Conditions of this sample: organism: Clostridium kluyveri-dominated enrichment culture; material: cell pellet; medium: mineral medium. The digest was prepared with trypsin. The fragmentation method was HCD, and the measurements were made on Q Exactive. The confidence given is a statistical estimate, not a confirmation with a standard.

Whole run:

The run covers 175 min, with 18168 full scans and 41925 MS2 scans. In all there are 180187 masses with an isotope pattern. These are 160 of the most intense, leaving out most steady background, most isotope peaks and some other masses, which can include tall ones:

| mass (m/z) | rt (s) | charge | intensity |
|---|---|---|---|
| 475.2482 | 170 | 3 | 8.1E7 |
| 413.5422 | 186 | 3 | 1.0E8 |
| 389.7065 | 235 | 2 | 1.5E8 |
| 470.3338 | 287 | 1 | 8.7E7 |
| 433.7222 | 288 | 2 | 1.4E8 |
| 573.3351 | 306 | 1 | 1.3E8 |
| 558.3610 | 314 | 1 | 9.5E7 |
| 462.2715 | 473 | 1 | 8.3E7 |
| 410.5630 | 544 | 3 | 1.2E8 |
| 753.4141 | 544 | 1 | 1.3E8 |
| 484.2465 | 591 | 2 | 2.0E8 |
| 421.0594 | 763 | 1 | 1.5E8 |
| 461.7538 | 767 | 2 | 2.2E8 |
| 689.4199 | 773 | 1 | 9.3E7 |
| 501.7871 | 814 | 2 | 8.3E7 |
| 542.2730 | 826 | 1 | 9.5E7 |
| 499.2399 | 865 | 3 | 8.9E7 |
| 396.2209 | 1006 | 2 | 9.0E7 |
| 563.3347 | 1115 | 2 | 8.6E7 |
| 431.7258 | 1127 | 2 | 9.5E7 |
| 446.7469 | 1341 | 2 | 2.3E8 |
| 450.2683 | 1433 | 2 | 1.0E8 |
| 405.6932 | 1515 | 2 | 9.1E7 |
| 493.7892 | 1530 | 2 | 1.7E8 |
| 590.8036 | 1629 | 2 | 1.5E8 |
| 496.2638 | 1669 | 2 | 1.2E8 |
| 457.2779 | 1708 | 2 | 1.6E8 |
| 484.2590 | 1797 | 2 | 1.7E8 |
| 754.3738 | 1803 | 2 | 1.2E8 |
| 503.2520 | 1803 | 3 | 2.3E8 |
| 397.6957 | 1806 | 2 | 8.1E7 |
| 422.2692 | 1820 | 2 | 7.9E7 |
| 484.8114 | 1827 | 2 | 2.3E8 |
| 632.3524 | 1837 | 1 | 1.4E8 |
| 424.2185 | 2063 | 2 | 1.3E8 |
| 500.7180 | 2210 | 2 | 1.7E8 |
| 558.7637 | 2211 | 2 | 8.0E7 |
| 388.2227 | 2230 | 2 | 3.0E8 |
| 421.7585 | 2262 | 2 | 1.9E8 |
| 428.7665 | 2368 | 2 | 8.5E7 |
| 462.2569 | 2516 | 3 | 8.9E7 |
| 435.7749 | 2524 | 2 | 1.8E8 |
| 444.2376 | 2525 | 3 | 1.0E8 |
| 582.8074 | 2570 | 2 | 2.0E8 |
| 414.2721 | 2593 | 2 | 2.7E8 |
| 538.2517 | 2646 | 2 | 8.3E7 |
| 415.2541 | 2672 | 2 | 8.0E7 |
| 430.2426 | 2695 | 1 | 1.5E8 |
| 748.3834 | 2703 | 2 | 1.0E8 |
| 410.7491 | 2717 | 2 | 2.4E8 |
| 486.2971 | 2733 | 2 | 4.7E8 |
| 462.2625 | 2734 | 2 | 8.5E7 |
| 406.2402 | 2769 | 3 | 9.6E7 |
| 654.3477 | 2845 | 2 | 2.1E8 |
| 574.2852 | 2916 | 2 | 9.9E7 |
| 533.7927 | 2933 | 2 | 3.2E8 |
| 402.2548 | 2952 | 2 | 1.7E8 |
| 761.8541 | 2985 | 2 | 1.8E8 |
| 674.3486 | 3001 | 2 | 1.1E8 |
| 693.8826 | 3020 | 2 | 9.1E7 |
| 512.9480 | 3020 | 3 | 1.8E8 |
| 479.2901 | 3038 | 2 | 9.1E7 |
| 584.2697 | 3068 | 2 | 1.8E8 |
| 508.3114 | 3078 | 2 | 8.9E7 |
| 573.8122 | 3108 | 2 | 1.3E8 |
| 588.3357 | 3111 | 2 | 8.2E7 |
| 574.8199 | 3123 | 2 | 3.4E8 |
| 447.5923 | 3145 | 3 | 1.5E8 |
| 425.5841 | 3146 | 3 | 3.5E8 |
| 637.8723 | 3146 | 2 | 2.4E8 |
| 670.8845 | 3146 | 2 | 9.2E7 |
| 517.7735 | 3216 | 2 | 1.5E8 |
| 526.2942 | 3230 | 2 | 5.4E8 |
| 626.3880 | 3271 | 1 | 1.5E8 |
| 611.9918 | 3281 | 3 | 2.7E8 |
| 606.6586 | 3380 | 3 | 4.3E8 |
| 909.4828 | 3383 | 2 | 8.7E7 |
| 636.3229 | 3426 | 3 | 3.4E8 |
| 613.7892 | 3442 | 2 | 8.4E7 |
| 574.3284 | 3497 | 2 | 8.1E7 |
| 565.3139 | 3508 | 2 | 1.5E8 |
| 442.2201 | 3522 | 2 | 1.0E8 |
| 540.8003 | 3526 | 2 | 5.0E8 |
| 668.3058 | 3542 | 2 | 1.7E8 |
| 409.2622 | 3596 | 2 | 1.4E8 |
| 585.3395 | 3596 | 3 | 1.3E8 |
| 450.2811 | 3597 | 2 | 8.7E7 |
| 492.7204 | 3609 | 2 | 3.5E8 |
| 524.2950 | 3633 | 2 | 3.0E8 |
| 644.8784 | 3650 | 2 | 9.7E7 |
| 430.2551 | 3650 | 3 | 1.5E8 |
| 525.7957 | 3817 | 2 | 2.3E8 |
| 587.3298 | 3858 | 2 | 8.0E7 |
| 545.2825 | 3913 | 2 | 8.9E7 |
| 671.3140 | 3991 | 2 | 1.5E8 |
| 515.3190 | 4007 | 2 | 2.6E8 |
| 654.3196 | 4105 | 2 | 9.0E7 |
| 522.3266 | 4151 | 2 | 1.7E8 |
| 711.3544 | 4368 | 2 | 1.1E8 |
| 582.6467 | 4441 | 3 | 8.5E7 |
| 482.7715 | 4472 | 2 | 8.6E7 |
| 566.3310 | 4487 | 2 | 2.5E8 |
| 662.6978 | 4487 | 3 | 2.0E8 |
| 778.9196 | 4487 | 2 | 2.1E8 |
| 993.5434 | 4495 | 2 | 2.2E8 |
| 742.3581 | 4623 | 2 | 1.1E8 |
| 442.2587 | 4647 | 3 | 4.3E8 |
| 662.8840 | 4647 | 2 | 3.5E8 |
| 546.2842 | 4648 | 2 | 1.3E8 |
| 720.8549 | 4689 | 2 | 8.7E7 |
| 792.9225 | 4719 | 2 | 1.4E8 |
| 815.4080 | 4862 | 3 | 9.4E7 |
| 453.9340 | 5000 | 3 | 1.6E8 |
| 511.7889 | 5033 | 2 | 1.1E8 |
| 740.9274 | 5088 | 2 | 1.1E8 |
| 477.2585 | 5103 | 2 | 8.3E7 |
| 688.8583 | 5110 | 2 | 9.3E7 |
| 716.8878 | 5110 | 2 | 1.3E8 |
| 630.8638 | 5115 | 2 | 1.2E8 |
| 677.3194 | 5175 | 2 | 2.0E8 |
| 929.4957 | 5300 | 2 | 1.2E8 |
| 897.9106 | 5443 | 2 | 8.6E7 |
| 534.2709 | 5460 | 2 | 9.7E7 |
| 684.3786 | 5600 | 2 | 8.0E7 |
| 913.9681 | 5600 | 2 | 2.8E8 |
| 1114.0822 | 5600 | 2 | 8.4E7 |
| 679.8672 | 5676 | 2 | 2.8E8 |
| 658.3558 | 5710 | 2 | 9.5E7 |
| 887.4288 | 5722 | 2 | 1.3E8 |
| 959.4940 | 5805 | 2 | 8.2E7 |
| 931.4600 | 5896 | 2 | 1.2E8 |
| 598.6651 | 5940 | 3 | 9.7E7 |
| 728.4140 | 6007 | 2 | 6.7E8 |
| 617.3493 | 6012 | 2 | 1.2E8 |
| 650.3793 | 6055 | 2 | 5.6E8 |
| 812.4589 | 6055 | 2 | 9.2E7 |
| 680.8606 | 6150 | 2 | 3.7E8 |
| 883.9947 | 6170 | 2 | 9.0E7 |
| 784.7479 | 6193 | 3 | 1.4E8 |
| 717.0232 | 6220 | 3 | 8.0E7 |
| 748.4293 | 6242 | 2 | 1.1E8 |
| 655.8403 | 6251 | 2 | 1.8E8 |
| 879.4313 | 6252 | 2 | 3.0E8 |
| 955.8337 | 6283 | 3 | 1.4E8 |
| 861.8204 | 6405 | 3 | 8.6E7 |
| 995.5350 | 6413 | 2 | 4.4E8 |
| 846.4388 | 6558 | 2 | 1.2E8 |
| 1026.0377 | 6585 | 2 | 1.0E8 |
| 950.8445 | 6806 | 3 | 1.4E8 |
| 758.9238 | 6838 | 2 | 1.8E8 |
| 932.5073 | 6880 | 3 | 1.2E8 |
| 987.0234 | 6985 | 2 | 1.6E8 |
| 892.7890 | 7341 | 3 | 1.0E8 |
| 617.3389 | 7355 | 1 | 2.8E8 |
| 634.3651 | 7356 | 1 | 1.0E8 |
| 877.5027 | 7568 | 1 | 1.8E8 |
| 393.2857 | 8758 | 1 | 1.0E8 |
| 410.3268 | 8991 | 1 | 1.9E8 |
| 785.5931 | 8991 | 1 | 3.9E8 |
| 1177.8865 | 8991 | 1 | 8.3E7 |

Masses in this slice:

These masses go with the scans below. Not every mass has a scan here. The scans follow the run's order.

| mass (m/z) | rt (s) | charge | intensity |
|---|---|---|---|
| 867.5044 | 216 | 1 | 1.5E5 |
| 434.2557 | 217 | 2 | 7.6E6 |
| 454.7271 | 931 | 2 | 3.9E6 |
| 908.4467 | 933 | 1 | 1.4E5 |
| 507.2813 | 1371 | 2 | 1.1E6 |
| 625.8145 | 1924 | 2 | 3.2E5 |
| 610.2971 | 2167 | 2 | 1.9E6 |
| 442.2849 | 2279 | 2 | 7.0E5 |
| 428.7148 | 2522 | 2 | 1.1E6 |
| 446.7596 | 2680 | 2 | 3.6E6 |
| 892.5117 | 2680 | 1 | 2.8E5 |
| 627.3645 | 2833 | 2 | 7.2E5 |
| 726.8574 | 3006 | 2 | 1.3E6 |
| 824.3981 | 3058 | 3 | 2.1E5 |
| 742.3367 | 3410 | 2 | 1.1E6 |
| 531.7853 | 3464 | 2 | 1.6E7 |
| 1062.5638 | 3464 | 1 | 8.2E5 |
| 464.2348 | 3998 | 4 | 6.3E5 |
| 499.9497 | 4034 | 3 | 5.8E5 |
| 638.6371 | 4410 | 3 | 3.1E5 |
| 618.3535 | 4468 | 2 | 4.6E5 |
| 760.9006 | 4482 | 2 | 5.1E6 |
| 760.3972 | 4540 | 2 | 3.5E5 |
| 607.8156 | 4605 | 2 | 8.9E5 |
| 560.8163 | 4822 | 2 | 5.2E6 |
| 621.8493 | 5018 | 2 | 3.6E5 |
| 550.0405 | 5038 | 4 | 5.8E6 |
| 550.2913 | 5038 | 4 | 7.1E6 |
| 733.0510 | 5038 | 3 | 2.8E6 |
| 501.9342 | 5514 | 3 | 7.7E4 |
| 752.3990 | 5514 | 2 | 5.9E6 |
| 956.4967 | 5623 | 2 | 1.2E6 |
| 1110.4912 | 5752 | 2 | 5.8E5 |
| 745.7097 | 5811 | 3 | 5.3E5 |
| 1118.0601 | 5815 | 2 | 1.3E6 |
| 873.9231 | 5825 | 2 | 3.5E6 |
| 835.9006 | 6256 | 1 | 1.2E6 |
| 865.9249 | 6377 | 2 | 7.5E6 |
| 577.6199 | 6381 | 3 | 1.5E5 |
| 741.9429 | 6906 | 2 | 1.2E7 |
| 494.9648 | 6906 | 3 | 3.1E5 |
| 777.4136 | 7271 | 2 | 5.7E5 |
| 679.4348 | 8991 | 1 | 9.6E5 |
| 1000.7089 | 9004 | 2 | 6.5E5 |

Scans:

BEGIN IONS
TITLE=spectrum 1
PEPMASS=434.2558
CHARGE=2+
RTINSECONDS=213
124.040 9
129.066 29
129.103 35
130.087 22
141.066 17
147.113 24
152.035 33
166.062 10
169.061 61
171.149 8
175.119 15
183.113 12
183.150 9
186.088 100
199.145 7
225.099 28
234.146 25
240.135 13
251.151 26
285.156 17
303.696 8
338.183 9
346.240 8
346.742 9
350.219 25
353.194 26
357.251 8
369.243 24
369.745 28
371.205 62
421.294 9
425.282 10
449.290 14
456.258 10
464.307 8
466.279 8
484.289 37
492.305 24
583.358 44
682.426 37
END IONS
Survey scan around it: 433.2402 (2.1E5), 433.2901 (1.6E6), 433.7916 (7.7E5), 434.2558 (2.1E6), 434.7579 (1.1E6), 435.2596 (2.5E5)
Putative peptide: GQVVIHSK
Assignment confidence: confident, 99%
Ions assigned: 129.10 = y1-18, 130.09 = y1-17, 147.11 = y1, 169.06 = b2-17, 171.15 = internal VV-28, 186.09 = b2, 199.15 = internal VV, 225.10 = internal HS, 234.15 = y2, 251.15 = internal IH, 285.16 = b3, 338.18 = internal IHS, 350.22 = internal VIH, 353.19 = y3-18, 371.21 = y3, 449.29 = internal VVIH, 466.28 = y4-18, 484.29 = y4, 583.36 = y5, 682.43 = y6

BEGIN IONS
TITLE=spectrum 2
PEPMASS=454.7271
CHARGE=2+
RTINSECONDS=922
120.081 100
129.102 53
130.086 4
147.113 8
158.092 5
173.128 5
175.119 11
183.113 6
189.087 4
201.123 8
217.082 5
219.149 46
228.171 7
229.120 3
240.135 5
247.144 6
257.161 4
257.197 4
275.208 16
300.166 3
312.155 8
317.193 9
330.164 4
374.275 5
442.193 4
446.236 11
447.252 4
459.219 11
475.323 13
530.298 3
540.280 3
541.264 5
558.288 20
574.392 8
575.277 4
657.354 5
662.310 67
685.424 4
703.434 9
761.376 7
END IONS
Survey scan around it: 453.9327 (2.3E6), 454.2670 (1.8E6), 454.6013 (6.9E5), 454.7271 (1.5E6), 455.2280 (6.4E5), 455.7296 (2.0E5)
Putative peptide: FVSEEAAR
Assignment confidence: confident, 99%
Ions assigned: 120.08 = imm(F), 158.09 = y1-17, 175.12 = y1, 189.09 = internal SE-28, 217.08 = internal SE, 219.15 = a2, 247.14 = b2, 300.17 = y3-17, 317.19 = y3, 446.24 = y4, 575.28 = y5, 662.31 = y6, 761.38 = y7
Probably co-isolated: KQSDVVEVTVKK (3+, m/z 453.93): 147.11 = y1, 257.16 = b2, 275.21 = y2, 374.28 = y3, 459.22 = b4, 475.32 = y4, 558.29 = b5, 574.39 = y5, 657.35 = b6, 703.43 = y6

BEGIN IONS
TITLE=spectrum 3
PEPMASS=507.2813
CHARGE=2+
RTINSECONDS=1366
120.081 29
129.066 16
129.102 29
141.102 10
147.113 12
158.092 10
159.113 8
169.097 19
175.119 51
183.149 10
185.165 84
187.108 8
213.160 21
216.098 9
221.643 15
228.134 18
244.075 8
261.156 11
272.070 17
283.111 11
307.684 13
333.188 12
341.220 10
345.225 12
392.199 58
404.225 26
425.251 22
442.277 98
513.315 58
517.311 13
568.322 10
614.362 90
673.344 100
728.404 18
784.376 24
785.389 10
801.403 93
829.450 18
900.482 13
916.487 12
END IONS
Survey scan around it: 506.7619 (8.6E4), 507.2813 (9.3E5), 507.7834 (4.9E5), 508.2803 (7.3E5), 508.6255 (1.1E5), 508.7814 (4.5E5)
Putative peptide: IVQC[+57.0215]APAVR
Assignment confidence: confident, 99%
Ions assigned: 141.10 = internal AP-28, 158.09 = y1-17, 169.10 = internal AP, 175.12 = y1, 185.17 = a2, 213.16 = b2, 221.64 = y4^2+, 228.13 = internal VQ, 341.22 = b3, 345.23 = y3, 425.25 = y4-17, 442.28 = y4, 513.32 = y5, 673.34 = y6, 784.38 = y7-17, 801.40 = y7

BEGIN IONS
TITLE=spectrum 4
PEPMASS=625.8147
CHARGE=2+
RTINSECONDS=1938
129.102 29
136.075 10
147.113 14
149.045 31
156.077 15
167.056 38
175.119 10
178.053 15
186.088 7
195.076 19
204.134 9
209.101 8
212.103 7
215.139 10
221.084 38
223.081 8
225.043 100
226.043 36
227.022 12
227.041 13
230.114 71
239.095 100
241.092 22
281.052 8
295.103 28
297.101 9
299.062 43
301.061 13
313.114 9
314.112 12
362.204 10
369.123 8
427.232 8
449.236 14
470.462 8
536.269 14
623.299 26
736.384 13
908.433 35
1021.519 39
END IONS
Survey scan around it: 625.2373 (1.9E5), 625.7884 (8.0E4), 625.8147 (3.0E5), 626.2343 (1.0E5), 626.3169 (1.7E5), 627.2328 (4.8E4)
Putative peptide: TQLGDISSSTGGK
Assignment confidence: confident, 99%
Ions assigned: 129.10 = y1-18, 147.11 = y1, 204.13 = y2, 212.10 = b2-18, 230.11 = b2, 362.20 = y4, 449.24 = y5, 536.27 = y6, 623.30 = y7, 736.38 = y8, 908.43 = y10, 1021.52 = y11

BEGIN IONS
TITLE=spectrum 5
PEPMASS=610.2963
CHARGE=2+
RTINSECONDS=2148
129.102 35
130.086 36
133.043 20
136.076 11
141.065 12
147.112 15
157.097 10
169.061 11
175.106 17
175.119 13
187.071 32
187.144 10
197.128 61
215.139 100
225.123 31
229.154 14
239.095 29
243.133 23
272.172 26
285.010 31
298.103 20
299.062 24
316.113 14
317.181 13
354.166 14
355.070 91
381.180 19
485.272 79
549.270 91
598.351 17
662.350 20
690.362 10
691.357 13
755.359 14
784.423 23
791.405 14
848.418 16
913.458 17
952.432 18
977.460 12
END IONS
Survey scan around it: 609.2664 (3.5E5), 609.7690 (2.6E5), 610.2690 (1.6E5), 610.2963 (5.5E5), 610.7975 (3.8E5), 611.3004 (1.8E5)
Putative peptide: ELEGELPASM[+15.9949]K
Assignment confidence: confident, 99%
Ions assigned: 129.10 = y1-18, 130.09 = y1-17, 147.11 = y1, 215.14 = a2, 225.12 = b2-18, 243.13 = b2, 298.10 = internal EGE-18, 316.11 = internal EGE, 317.18 = y3-64, 354.17 = b3-18, 381.18 = y3, 485.27 = y5-64, 549.27 = y5, 598.35 = y6-64, 662.35 = y6, 784.42 = y8-64, 848.42 = y8, 913.46 = y9-64, 977.46 = y9

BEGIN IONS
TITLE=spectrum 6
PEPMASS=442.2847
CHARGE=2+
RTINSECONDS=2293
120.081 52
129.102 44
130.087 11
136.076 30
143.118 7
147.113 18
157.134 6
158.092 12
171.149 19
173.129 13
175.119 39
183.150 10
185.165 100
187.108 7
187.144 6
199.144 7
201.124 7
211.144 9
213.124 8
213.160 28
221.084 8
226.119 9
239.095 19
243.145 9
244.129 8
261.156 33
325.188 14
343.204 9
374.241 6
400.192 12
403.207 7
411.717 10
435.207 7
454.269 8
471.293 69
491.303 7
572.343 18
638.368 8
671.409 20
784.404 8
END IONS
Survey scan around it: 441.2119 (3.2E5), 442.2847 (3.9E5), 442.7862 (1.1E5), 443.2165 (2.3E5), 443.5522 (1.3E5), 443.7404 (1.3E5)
Putative peptide: LVVTPLNK
Assignment confidence: confident, 99%
Ions assigned: 129.10 = y1-18, 130.09 = y1-17, 147.11 = y1, 171.15 = internal VV-28, 173.13 = internal VT-28, 183.15 = internal PL-28, 185.17 = a2, 199.14 = internal VV, 201.12 = internal VT, 211.14 = internal PL, 213.16 = b2, 243.15 = y2-18, 244.13 = y2-17, 261.16 = y2, 325.19 = internal PLN, 374.24 = y3, 454.27 = y4-17, 471.29 = y4, 572.34 = y5, 671.41 = y6

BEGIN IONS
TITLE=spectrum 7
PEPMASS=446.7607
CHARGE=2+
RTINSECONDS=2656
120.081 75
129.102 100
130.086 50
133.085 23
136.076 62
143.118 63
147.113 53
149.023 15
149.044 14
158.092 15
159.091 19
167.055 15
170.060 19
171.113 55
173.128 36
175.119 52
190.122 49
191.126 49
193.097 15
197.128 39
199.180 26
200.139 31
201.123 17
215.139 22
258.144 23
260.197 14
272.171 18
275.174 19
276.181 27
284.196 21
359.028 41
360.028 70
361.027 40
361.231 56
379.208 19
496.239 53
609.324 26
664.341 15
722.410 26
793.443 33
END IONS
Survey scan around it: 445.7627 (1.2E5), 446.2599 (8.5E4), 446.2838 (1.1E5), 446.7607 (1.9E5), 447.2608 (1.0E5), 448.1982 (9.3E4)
Putative peptide: VALIGYEK
Assignment confidence: confident, 99%
Ions assigned: 129.10 = y1-18, 130.09 = y1-17, 136.08 = imm(Y), 143.12 = a2, 147.11 = y1, 171.11 = b2, 258.14 = y2-18, 284.20 = b3, 496.24 = y4, 609.32 = y5, 722.41 = y6, 793.44 = y7

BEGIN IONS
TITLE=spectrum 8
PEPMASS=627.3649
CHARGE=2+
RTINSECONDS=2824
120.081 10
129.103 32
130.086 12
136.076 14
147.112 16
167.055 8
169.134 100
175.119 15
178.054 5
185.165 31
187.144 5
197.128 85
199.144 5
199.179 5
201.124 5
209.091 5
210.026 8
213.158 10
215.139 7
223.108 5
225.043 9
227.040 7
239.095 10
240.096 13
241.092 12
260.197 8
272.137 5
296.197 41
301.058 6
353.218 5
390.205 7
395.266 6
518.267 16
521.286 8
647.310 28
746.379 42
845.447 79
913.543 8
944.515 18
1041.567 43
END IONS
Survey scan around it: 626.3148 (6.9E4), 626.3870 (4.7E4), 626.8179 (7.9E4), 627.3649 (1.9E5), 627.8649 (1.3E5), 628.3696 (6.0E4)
Putative peptide: LVPVVVEQTNR
Assignment confidence: confident, 99%
Ions assigned: 169.13 = internal VP-28, 175.12 = y1, 185.17 = a2, 197.13 = internal VP, 199.14 = internal VV, 213.16 = b2, 272.14 = y2-17, 296.20 = internal VPV, 390.21 = y3, 395.27 = internal VPVV, 518.27 = y4, 521.29 = y9^2+, 647.31 = y5, 746.38 = y6, 845.45 = y7, 944.52 = y8, 1041.57 = y9

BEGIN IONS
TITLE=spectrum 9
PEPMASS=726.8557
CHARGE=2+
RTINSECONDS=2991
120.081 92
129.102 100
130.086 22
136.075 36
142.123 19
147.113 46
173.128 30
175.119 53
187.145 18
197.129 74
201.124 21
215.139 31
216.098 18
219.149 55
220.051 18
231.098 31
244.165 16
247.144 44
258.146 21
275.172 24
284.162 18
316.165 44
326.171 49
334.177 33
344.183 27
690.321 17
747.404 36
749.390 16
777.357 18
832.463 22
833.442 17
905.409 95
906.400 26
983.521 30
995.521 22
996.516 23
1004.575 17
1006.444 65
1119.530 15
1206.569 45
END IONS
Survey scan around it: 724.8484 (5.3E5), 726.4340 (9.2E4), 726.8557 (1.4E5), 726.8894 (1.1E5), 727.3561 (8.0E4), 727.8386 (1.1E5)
Putative peptide: VFSLTGASTGNNER
Assignment confidence: confident, 99%
Ions assigned: 120.08 = imm(F), 173.13 = internal SL-28, 175.12 = y1, 187.15 = internal LT-28, 197.13 = internal LT-18, 201.12 = internal SL, 215.14 = internal LT, 216.10 = internal GAS, 219.15 = a2, 247.14 = b2, 316.17 = b3-18, 334.18 = b3, 690.32 = y6, 777.36 = y7, 905.41 = y9, 1006.44 = y10, 1119.53 = y11, 1206.57 = y12

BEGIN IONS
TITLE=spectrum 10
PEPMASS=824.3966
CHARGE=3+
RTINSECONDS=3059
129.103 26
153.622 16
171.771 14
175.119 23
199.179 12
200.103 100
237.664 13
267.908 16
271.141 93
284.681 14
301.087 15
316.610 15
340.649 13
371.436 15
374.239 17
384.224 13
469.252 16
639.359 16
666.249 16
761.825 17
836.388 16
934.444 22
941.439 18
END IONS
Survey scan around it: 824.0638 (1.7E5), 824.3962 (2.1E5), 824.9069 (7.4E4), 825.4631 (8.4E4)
Putative peptide: no peptide assigned

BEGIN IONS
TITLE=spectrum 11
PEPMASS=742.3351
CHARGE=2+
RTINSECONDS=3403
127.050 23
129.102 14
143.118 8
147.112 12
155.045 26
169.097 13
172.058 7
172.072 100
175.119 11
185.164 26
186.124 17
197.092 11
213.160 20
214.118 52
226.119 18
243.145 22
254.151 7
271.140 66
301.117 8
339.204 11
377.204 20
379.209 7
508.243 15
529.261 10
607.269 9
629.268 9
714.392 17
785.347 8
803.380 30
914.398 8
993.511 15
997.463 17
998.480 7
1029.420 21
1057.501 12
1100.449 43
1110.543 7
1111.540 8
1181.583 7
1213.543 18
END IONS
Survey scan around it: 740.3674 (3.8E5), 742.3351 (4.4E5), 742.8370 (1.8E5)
Putative peptide: GNVIADENYMTEK
Assignment confidence: probable, 90%
Ions assigned: 129.10 = y1-18, 147.11 = y1, 155.05 = b2-17, 172.07 = b2, 185.16 = internal VI-28, 186.12 = internal NV-28, 213.16 = internal VI, 214.12 = internal NV, 243.15 = a3, 271.14 = b3, 377.20 = y3, 508.24 = y4, 607.27 = y10^2+, 785.35 = y6, 914.40 = y7, 1029.42 = y8, 1100.45 = y9, 1213.54 = y10

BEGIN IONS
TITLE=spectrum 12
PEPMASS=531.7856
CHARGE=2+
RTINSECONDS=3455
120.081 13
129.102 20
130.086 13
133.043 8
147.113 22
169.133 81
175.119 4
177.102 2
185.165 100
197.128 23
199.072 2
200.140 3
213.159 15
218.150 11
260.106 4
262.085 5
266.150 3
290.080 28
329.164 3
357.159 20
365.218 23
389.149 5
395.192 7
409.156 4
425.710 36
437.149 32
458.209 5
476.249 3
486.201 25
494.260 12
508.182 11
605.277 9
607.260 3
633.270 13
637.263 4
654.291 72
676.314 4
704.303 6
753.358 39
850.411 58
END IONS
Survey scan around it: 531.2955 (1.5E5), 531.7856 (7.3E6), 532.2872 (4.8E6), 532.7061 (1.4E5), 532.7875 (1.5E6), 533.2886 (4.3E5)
Putative peptide: VIPVC[+57.0215]EFAK
Assignment confidence: confident, 99%
Ions assigned: 120.08 = imm(F), 129.10 = y1-18, 130.09 = y1-17, 133.04 = imm(C(cam)), 147.11 = y1, 169.13 = internal PV-28, 185.17 = a2, 197.13 = internal PV, 200.14 = y2-18, 213.16 = b2, 218.15 = y2, 260.11 = internal VC[+57.0215], 262.09 = internal C[+57.0215]E-28, 290.08 = internal C[+57.0215]E, 357.16 = internal PVC[+57.0215], 365.22 = y3, 389.15 = internal VC[+57.0215]E, 425.71 = y7^2+, 437.15 = internal C[+57.0215]EF, 476.25 = y4-18, 486.20 = internal PVC[+57.0215]E, 494.26 = y4, 508.18 = internal C[+57.0215]EFA, 633.27 = internal PVC[+57.0215]EF, 637.26 = y5-17, 654.29 = y5, 704.30 = internal PVC[+57.0215]EFA, 753.36 = y6, 850.41 = y7

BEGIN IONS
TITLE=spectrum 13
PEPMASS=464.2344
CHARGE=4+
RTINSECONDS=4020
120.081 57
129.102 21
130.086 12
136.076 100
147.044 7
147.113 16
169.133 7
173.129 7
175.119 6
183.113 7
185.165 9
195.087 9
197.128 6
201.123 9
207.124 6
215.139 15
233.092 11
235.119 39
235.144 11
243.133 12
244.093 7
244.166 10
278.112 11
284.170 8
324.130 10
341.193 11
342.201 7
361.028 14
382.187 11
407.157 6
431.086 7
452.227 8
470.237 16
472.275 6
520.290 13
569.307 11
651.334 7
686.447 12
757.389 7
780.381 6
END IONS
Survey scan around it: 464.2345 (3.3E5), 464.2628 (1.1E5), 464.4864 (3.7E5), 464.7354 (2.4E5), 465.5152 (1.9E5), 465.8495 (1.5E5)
Putative peptide: YNEIPHFPVSTVEGHK
Assignment confidence: confident, 99%
Ions assigned: 120.08 = imm(F), 129.10 = y1-18, 130.09 = y1-17, 136.08 = imm(Y), 147.11 = y1, 169.13 = internal PV-28, 173.13 = internal TV-28, 183.11 = internal TV-18, 195.09 = internal GH, 197.13 = internal PV, 201.12 = internal TV, 207.12 = internal PH-28, 215.14 = internal EI-28, 235.12 = internal PH, 243.13 = internal EI, 244.09 = internal NE, 278.11 = b2, 284.17 = y2, 324.13 = internal EGH, 341.19 = y3, 382.19 = internal PHF, 407.16 = b3, 452.23 = y4-18, 470.24 = y4, 569.31 = y5, 757.39 = y7

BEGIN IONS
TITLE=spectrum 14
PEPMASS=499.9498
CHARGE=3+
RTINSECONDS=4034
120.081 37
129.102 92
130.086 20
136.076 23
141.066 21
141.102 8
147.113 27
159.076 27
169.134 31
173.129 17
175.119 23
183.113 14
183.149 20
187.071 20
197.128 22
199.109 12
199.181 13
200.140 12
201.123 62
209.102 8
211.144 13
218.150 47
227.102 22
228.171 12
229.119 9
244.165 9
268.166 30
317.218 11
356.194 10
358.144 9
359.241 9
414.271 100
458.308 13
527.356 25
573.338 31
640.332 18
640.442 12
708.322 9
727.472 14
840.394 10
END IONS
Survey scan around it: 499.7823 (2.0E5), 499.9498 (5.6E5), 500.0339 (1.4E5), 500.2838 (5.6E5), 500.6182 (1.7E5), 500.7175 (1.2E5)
Putative peptide: GEVKPEMSLLPVAK
Assignment confidence: confident, 99%
Ions assigned: 129.10 = y1-18, 130.09 = y1-17, 147.11 = y1, 159.08 = a2, 169.13 = internal PV-28, 183.15 = internal LP-28, 187.07 = b2, 197.13 = internal PV, 199.11 = b4-17^2+, 200.14 = y2-18, 201.12 = y2-17, 211.14 = internal LP, 218.15 = y2, 227.10 = internal PE, 228.17 = internal VK, 229.12 = internal EV, 268.17 = internal PVA, 317.22 = y3, 358.14 = internal PEM, 414.27 = y4, 527.36 = y5, 640.33 = b6, 640.44 = y6, 727.47 = y7, 840.39 = b8-18

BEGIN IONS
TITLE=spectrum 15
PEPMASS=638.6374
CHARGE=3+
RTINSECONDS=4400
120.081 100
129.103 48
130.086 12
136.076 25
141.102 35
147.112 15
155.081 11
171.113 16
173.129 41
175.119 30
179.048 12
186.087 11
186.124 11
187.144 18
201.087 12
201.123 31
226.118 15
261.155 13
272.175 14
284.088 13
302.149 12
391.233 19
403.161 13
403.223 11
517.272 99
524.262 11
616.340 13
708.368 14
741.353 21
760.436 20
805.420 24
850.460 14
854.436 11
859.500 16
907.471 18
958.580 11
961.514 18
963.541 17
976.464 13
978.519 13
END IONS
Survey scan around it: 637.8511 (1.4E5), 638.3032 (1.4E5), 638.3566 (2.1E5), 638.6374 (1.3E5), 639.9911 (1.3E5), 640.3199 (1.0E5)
Putative peptide: QGDFVDLC[+57.0215]AGPHVPSTGR isolated at M+1
Assignment confidence: probable, 90%
Ions assigned: 120.08 = imm(F), 175.12 = y1, 186.09 = b2, 226.12 = internal AGP, 284.09 = b3-17, 517.27 = y5, 616.34 = y6, 850.46 = y8, 907.47 = y9, 978.52 = y10

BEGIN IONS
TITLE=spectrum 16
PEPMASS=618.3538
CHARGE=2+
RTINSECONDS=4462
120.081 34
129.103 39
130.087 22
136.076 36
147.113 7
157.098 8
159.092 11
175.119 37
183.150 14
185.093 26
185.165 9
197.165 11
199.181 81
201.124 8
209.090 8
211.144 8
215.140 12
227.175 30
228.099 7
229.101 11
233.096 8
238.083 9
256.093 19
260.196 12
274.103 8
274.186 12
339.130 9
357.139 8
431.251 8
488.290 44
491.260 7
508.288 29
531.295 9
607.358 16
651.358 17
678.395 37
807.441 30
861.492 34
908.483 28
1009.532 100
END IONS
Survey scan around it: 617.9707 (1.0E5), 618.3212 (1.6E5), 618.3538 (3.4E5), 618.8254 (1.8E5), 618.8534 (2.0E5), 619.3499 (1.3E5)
Putative peptide: IITTEAVGYLR
Assignment confidence: confident, 99%
Ions assigned: 129.10 = internal VG-28, 136.08 = imm(Y), 157.10 = internal VG, 175.12 = y1, 199.18 = a2, 215.14 = internal IT, 227.18 = b2, 491.26 = y4-17, 508.29 = y4, 607.36 = y5, 678.40 = y6, 807.44 = y7, 908.48 = y8, 1009.53 = y9

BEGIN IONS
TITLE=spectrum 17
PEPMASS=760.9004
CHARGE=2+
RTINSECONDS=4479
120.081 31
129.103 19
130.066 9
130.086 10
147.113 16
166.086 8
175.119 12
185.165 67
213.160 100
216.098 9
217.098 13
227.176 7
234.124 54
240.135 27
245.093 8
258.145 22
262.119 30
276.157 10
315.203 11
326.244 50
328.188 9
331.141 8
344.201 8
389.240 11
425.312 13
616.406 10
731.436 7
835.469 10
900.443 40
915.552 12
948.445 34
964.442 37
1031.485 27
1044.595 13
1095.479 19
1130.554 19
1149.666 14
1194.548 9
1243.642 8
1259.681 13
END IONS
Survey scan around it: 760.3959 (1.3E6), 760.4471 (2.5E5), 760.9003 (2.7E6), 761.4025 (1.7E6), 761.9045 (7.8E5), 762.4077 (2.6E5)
Putative peptide: VIIVMPETM[+15.9949]SVER isolated at M+1
Assignment confidence: likely, 75%
Lower-ranked matches: VIIVM[+15.9949]PETMSVER isolated at M+1 (unlikely, 5%)
The fragments leave the site open.
Ions assigned for the leading candidate: 175.12 = y1, 185.17 = a2, 213.16 = b2, 326.24 = b3, 344.20 = internal IVM, 425.31 = b4, 900.44 = y8-64, 964.44 = y8, 1031.49 = y9-64, 1095.48 = y9, 1130.55 = y10-64, 1194.55 = y10, 1243.64 = y11-64

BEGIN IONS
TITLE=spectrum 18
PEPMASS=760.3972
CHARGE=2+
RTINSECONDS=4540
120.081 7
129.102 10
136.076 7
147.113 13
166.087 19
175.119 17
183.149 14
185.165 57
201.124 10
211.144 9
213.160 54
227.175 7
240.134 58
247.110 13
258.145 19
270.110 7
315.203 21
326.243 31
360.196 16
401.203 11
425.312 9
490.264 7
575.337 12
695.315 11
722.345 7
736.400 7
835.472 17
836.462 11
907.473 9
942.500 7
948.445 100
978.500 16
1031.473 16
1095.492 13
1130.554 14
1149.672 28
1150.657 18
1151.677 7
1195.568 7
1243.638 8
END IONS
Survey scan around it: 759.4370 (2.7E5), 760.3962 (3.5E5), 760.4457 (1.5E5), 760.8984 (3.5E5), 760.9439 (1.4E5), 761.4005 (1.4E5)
Putative peptide: VIIVM[+15.9949]PETMSVER
Assignment confidence: confident, 99%
Ions assigned: 175.12 = y1, 185.17 = a2, 213.16 = b2, 227.18 = internal II, 247.11 = internal VM[+15.9949], 326.24 = b3, 360.20 = internal IVM[+15.9949], 425.31 = b4, 490.26 = y4, 722.35 = y6, 948.45 = y8, 1095.49 = y9, 1130.55 = y10-64, 1243.64 = y11-64

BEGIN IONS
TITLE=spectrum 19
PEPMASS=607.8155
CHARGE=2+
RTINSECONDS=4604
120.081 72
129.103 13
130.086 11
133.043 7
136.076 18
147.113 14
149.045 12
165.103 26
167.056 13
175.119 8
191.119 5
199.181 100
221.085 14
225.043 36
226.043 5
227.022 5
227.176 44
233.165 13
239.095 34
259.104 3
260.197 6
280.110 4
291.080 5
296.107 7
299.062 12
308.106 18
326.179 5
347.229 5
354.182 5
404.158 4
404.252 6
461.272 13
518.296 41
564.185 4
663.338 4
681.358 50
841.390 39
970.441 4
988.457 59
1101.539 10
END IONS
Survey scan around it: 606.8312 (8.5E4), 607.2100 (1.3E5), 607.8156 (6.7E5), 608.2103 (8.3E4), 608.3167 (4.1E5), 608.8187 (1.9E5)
Putative peptide: ILFC[+57.0215]YGGGSIK
Assignment confidence: confident, 99%
Ions assigned: 120.08 = imm(F), 129.10 = y1-18, 130.09 = y1-17, 133.04 = imm(C(cam)), 136.08 = imm(Y), 147.11 = y1, 199.18 = a2, 227.18 = b2, 259.10 = internal GGGS, 260.20 = y2, 280.11 = internal FC[+57.0215]-28, 308.11 = internal FC[+57.0215], 347.23 = y3, 404.25 = y4, 461.27 = y5, 518.30 = y6, 681.36 = y7, 841.39 = y8, 970.44 = y9-18, 988.46 = y9, 1101.54 = y10

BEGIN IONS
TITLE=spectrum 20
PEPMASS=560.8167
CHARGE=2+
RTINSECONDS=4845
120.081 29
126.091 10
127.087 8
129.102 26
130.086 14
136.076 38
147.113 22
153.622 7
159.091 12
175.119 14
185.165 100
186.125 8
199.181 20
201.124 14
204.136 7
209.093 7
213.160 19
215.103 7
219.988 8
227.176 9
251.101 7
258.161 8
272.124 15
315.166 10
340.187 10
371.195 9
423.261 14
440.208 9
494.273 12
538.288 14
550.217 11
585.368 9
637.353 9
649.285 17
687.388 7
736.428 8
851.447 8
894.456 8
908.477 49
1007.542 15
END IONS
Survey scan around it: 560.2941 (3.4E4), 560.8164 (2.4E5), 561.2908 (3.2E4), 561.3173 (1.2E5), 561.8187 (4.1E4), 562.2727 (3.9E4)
Putative peptide: IVGDVVDYIK
Assignment confidence: confident, 99%
Ions assigned: 129.10 = y1-18, 130.09 = y1-17, 136.08 = imm(Y), 147.11 = y1, 185.17 = a2, 213.16 = b2, 215.10 = internal DV, 272.12 = internal VGD, 371.20 = internal VGDV, 423.26 = y3, 538.29 = y4, 637.35 = y5, 736.43 = y6, 851.45 = y7, 908.48 = y8, 1007.54 = y9

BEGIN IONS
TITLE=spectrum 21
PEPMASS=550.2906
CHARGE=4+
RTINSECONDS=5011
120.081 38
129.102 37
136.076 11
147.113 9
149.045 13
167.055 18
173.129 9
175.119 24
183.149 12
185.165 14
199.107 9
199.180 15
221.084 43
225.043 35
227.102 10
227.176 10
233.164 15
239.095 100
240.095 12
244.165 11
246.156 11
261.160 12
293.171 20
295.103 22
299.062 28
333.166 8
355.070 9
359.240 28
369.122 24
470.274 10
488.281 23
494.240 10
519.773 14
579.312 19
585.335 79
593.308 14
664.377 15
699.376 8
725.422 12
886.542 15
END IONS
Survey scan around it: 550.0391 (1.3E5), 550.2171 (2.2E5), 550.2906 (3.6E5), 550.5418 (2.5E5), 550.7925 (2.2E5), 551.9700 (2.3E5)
Putative peptide: KVDAIHPGYGFLAENPELAR isolated at M+1
Assignment confidence: probable, 90%
Ions assigned: 120.08 = imm(F), 136.08 = imm(Y), 175.12 = y1, 199.11 = b4-17^2+, 246.16 = y2, 293.17 = y5^2+, 359.24 = y3, 470.27 = y4-18, 488.28 = y4, 519.77 = b10^2+, 585.34 = y5, 593.31 = b11^2+, 664.38 = b6, 699.38 = y6

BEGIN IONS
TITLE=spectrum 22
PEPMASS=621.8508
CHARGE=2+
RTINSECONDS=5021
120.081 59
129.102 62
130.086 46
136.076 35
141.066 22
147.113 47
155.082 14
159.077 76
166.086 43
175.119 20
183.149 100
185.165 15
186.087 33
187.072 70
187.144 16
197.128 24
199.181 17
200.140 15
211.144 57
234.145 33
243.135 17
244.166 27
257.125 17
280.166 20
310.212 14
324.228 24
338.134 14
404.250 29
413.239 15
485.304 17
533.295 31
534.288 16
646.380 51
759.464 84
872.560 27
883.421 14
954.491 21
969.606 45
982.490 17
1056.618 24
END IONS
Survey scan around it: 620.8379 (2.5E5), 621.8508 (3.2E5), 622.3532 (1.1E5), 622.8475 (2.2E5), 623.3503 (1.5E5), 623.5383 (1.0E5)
Putative peptide: DASPILIEGLSK
Assignment confidence: confident, 99%
Ions assigned: 129.10 = y1-18, 130.09 = y1-17, 147.11 = y1, 159.08 = a2, 183.15 = internal PI-28, 187.07 = b2, 211.14 = internal PI, 234.15 = y2, 243.14 = internal IE, 324.23 = internal PIL, 404.25 = y4, 413.24 = internal LIEG, 485.30 = y9^2+, 533.30 = y5, 646.38 = y6, 759.46 = y7, 872.56 = y8, 969.61 = y9, 1056.62 = y10

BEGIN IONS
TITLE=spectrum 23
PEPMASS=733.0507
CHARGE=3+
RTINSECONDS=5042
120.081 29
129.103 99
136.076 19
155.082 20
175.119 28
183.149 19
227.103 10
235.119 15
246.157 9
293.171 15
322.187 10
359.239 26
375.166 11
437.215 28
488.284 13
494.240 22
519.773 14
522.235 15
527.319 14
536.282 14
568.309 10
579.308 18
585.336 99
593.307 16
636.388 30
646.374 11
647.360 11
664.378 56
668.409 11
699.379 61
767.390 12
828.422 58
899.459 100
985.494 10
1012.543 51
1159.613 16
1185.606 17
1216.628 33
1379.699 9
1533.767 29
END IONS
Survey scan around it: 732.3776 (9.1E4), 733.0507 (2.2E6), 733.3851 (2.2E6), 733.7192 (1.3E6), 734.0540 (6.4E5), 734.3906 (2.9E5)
Putative peptide: KVDAIHPGYGFLAENPELAR
Assignment confidence: confident, 99%
Ions assigned: 120.08 = imm(F), 136.08 = imm(Y), 155.08 = internal PG, 175.12 = y1, 227.10 = internal PE, 235.12 = internal HP, 246.16 = y2, 293.17 = y5^2+, 322.19 = internal AIH, 359.24 = y3, 375.17 = internal PGYG, 437.22 = internal DAIH, 488.28 = y4, 519.77 = b10^2+, 522.24 = internal PGYGF, 527.32 = b5, 568.31 = y5-17, 585.34 = y5, 593.31 = b11^2+, 636.39 = a6, 646.37 = b6-18, 664.38 = b6, 699.38 = y6, 767.39 = y14^2+, 828.42 = y7, 899.46 = y8, 985.49 = y18^2+, 1012.54 = y9, 1159.61 = y10, 1185.61 = b11, 1216.63 = y11, 1379.70 = y12, 1533.77 = y14

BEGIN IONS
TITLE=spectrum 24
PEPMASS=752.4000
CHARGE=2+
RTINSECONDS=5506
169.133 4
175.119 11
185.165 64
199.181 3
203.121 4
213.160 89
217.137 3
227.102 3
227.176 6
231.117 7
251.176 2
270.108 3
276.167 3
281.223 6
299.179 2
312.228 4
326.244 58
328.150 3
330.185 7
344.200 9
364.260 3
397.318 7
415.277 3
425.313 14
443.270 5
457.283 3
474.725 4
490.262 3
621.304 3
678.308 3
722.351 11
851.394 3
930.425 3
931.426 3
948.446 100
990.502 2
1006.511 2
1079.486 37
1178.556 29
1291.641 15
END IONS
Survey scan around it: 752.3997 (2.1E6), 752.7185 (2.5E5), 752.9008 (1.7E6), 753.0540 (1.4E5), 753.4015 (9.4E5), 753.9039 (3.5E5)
Compared with scan 18, this peptide measures about 15.99 Da lighter. The peaks in common include that scan's b2, b3, b4, y1, y4, y6 and y8. Shifted by that mass: scan 18's y9 to 1079.49.
Putative peptide: VIIVMPETMSVER
Assignment confidence: confident, 99%
Ions assigned: 175.12 = y1, 185.17 = a2, 199.18 = internal II-28, 203.12 = internal VM-28, 213.16 = b2, 227.10 = internal PE, 227.18 = internal II, 231.12 = internal VM, 326.24 = b3, 328.15 = internal PET, 344.20 = internal IVM, 397.32 = a4, 425.31 = b4, 457.28 = internal IIVM, 474.73 = y8^2+, 490.26 = y4, 621.30 = y5, 722.35 = y6, 851.39 = y7, 931.43 = y8-17, 948.45 = y8, 1079.49 = y9, 1178.56 = y10, 1291.64 = y11

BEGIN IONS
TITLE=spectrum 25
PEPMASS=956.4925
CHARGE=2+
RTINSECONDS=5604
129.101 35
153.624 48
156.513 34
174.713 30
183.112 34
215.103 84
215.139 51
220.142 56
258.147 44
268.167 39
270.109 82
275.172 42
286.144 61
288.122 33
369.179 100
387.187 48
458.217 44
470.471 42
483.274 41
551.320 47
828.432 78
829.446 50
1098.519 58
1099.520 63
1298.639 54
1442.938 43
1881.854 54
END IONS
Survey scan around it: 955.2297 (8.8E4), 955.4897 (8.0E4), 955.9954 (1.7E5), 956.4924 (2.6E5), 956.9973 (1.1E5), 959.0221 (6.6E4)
Putative peptide: VDATIIDQQVGGYYIQK isolated at M+1
Assignment confidence: probable, 90%
Ions assigned: 129.10 = y1-18, 215.10 = b2, 258.15 = a3, 270.11 = internal DAT-18, 275.17 = y2, 286.14 = b3, 288.12 = internal DAT, 369.18 = b4-18, 387.19 = b4, 551.32 = y4, 828.43 = y7, 1298.64 = y11

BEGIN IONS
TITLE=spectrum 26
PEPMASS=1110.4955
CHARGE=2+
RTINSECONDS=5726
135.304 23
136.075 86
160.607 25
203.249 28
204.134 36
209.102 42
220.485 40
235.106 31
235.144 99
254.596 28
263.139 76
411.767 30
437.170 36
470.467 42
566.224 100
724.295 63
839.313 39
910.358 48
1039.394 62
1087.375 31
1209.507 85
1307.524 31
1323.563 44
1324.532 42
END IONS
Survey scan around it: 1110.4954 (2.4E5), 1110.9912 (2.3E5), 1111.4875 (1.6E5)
Putative peptide: VYASDFTLNGIEADSASC[+57.0215]DGK
Assignment confidence: probable, 90%
Ions assigned: 136.08 = imm(Y), 204.13 = y2, 235.11 = internal YA, 235.14 = a2, 263.14 = b2, 437.17 = internal YASD, 566.22 = y5, 724.30 = y7, 839.31 = y8, 910.36 = y9, 1039.39 = y10, 1209.51 = y12, 1323.56 = y13

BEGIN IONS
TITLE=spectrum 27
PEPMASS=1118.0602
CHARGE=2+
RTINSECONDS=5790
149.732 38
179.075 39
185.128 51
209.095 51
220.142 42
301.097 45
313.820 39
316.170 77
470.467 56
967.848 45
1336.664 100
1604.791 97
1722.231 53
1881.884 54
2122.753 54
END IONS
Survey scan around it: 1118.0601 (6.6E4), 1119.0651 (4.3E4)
Putative peptide: ALMISNPGNPTGTVYTAEELR isolated at M+1
Assignment confidence: possible, 60%
Ions assigned: 185.13 = b2, 316.17 = b3, 1336.66 = y12, 1604.79 = y15

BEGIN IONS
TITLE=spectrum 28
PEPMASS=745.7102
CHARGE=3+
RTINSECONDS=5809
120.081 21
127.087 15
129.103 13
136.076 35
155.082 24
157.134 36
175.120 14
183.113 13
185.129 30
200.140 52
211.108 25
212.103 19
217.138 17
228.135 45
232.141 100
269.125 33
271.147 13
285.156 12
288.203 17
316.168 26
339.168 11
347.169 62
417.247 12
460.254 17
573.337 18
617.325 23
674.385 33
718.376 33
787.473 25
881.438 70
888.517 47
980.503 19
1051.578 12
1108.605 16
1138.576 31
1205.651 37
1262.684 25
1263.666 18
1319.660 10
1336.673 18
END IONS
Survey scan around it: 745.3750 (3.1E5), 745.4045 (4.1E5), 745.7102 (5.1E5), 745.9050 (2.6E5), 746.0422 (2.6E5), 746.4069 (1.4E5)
Putative peptide: ALMISNPGNPTGTVYTAEELR isolated at M+1
Assignment confidence: confident, 98%
Ions assigned: 136.08 = imm(Y), 157.13 = a2, 175.12 = y1, 185.13 = b2, 269.13 = internal NPG, 288.20 = y2, 316.17 = b3, 417.25 = y3, 617.33 = y5, 718.38 = y6, 881.44 = y7, 980.50 = y8, 1138.58 = y10, 1319.66 = y12-17, 1336.67 = y12

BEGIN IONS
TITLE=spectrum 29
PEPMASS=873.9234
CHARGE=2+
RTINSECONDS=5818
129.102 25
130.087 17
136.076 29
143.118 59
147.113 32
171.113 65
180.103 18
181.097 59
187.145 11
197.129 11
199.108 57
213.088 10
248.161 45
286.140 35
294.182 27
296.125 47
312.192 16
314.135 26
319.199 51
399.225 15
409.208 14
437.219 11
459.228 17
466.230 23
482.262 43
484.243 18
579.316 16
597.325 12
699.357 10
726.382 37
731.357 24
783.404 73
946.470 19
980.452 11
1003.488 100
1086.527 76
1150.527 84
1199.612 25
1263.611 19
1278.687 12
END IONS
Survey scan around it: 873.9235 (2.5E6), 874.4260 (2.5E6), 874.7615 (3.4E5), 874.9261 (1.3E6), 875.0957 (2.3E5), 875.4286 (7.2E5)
Putative peptide: GLDPTIM[+15.9949]GYGPFYATK
Assignment confidence: confident, 99%
Ions assigned: 129.10 = y1-18, 130.09 = y1-17, 136.08 = imm(Y), 143.12 = a2, 147.11 = y1, 171.11 = b2, 181.10 = internal PT-18, 199.11 = internal PT, 213.09 = internal DP, 248.16 = y2, 286.14 = b3, 294.18 = internal PTI-18, 296.13 = internal DPT-18, 312.19 = internal PTI, 314.14 = internal DPT, 319.20 = y3, 459.23 = internal PTIM[+15.9949], 466.23 = b5-18, 482.26 = y4, 484.24 = b5, 579.32 = b6-18, 597.33 = b6, 699.36 = y13-64^2+, 726.38 = y6, 731.36 = y13^2+, 783.40 = y7, 946.47 = y8, 1003.49 = y9, 1086.53 = y10-64, 1150.53 = y10, 1199.61 = y11-64, 1263.61 = y11

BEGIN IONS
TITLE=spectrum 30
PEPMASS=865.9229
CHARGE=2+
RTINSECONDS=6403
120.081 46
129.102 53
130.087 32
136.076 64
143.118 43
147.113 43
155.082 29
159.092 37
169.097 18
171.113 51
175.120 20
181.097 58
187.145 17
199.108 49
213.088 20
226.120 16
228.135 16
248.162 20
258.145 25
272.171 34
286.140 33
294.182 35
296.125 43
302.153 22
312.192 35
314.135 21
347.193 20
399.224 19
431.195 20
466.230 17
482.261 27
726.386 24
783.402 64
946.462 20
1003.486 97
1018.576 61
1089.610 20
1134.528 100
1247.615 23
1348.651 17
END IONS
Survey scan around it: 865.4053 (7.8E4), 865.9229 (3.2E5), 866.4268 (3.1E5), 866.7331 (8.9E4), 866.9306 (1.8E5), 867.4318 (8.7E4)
Against scan 29, this peptide measures about 16.00 Da lighter. Shared peaks include that scan's b3, y1, y2, y4, y6, y7, y8 and y9. Shifted by that mass: scan 29's y10 to 1134.53, y11 to 1247.62.
Putative peptide: GLDPTIMGYGPFYATK
Assignment confidence: confident, 99%
Ions assigned: 120.08 = imm(F), 129.10 = y1-18, 130.09 = y1-17, 136.08 = imm(Y), 143.12 = a2, 147.11 = y1, 155.08 = internal GP, 171.11 = b2, 181.10 = internal PT-18, 199.11 = internal PT, 213.09 = internal DP, 248.16 = y2, 258.15 = a3, 286.14 = b3, 294.18 = internal PTI-18, 296.13 = internal DPT-18, 302.15 = internal IMG, 312.19 = internal PTI, 314.14 = internal DPT, 466.23 = b5-18, 482.26 = y4, 726.39 = y6, 783.40 = y7, 946.46 = y8, 1003.49 = y9, 1134.53 = y10, 1247.62 = y11, 1348.65 = y12

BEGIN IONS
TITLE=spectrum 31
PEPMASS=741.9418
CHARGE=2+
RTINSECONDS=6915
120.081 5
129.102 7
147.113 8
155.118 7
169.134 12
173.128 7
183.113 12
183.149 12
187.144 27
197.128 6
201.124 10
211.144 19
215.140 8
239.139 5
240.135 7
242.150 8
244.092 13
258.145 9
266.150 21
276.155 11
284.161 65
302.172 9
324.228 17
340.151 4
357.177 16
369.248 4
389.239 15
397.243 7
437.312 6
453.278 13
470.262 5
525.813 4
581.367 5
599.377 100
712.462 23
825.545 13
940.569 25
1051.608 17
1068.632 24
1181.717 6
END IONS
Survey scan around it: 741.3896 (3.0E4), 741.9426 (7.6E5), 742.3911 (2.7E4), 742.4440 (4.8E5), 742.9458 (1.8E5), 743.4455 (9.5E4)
Putative peptide: ISTIQDILPLLEK
Assignment confidence: confident, 99%
Ions assigned: 129.10 = y1-18, 147.11 = y1, 173.13 = a2, 183.11 = b2-18, 183.15 = internal LP-28, 187.14 = internal TI-28, 197.13 = internal TI-18, 201.12 = b2, 211.14 = internal LP, 215.14 = internal TI, 242.15 = internal IQ, 244.09 = internal QD, 258.15 = y2-18, 276.16 = y2, 284.16 = b3-18, 302.17 = b3, 324.23 = internal ILP, 357.18 = internal IQD, 389.24 = y3, 397.24 = b4-18, 437.31 = internal ILPL, 470.26 = internal IQDI, 525.81 = y9-18^2+, 581.37 = y5-18, 599.38 = y5, 712.46 = y6, 825.55 = y7, 940.57 = y8, 1051.61 = y9-17, 1068.63 = y9, 1181.72 = y10

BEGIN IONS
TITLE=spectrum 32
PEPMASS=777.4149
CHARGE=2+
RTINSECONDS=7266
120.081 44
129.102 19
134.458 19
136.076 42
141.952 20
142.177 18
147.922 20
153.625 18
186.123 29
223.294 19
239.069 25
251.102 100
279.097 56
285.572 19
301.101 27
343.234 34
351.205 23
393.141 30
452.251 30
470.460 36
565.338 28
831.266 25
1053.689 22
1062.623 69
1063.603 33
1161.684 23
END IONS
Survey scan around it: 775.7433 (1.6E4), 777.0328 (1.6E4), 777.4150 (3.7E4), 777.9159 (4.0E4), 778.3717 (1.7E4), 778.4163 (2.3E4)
Putative peptide: DYNVGLIDVLTGFK
Assignment confidence: probable, 90%
Ions assigned: 120.08 = imm(F), 129.10 = y1-18, 136.08 = imm(Y), 251.10 = a2, 279.10 = b2, 351.21 = y3, 393.14 = b3, 452.25 = y4, 565.34 = y5, 1062.62 = y10, 1161.68 = y11

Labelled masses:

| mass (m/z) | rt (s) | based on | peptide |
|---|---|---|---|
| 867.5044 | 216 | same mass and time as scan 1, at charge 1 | GQVVIHSK |
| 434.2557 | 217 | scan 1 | GQVVIHSK |
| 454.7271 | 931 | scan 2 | FVSEEAAR |
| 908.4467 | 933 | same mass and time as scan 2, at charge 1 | FVSEEAAR |
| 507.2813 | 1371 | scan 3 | IVQC[+57.0215]APAVR |
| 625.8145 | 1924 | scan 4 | TQLGDISSSTGGK |
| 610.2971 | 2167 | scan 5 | ELEGELPASM[+15.9949]K |
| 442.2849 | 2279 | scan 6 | LVVTPLNK |
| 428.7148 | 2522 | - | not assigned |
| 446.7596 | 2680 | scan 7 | VALIGYEK |
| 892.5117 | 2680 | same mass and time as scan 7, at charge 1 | VALIGYEK |
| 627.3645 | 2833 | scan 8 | LVPVVVEQTNR |
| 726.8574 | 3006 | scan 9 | VFSLTGASTGNNER |
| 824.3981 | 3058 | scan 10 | not assigned |
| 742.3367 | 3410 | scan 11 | GNVIADENYMTEK |
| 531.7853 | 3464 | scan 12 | VIPVC[+57.0215]EFAK |
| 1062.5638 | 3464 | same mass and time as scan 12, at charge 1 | VIPVC[+57.0215]EFAK |
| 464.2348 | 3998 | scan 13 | YNEIPHFPVSTVEGHK |
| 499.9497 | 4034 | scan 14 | GEVKPEMSLLPVAK |
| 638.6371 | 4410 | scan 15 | QGDFVDLC[+57.0215]AGPHVPSTGR isolated at M+1 |
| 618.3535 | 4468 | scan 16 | IITTEAVGYLR |
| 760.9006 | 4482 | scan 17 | VIIVMPETM[+15.9949]SVER isolated at M+1 (uncertain) |
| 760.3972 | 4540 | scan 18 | VIIVM[+15.9949]PETMSVER |
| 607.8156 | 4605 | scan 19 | ILFC[+57.0215]YGGGSIK |
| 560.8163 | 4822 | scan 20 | IVGDVVDYIK |
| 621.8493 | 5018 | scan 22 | DASPILIEGLSK |
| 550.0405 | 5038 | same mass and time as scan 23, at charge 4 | KVDAIHPGYGFLAENPELAR |
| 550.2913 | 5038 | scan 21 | KVDAIHPGYGFLAENPELAR isolated at M+1 |
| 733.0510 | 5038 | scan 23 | KVDAIHPGYGFLAENPELAR |
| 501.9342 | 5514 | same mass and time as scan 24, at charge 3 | VIIVMPETMSVER |
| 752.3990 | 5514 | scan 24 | VIIVMPETMSVER |
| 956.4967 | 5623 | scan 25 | VDATIIDQQVGGYYIQK isolated at M+1 |
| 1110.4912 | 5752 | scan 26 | VYASDFTLNGIEADSASC[+57.0215]DGK |
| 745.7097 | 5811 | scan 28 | ALMISNPGNPTGTVYTAEELR isolated at M+1 |
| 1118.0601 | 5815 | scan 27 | ALMISNPGNPTGTVYTAEELR isolated at M+1 (uncertain) |
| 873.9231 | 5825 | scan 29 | GLDPTIM[+15.9949]GYGPFYATK |
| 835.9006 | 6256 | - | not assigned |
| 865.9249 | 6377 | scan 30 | GLDPTIMGYGPFYATK |
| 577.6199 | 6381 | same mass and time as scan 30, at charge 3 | GLDPTIMGYGPFYATK |
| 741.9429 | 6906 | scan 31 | ISTIQDILPLLEK |
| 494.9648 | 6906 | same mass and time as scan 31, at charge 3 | ISTIQDILPLLEK |
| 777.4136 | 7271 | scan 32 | DYNVGLIDVLTGFK |
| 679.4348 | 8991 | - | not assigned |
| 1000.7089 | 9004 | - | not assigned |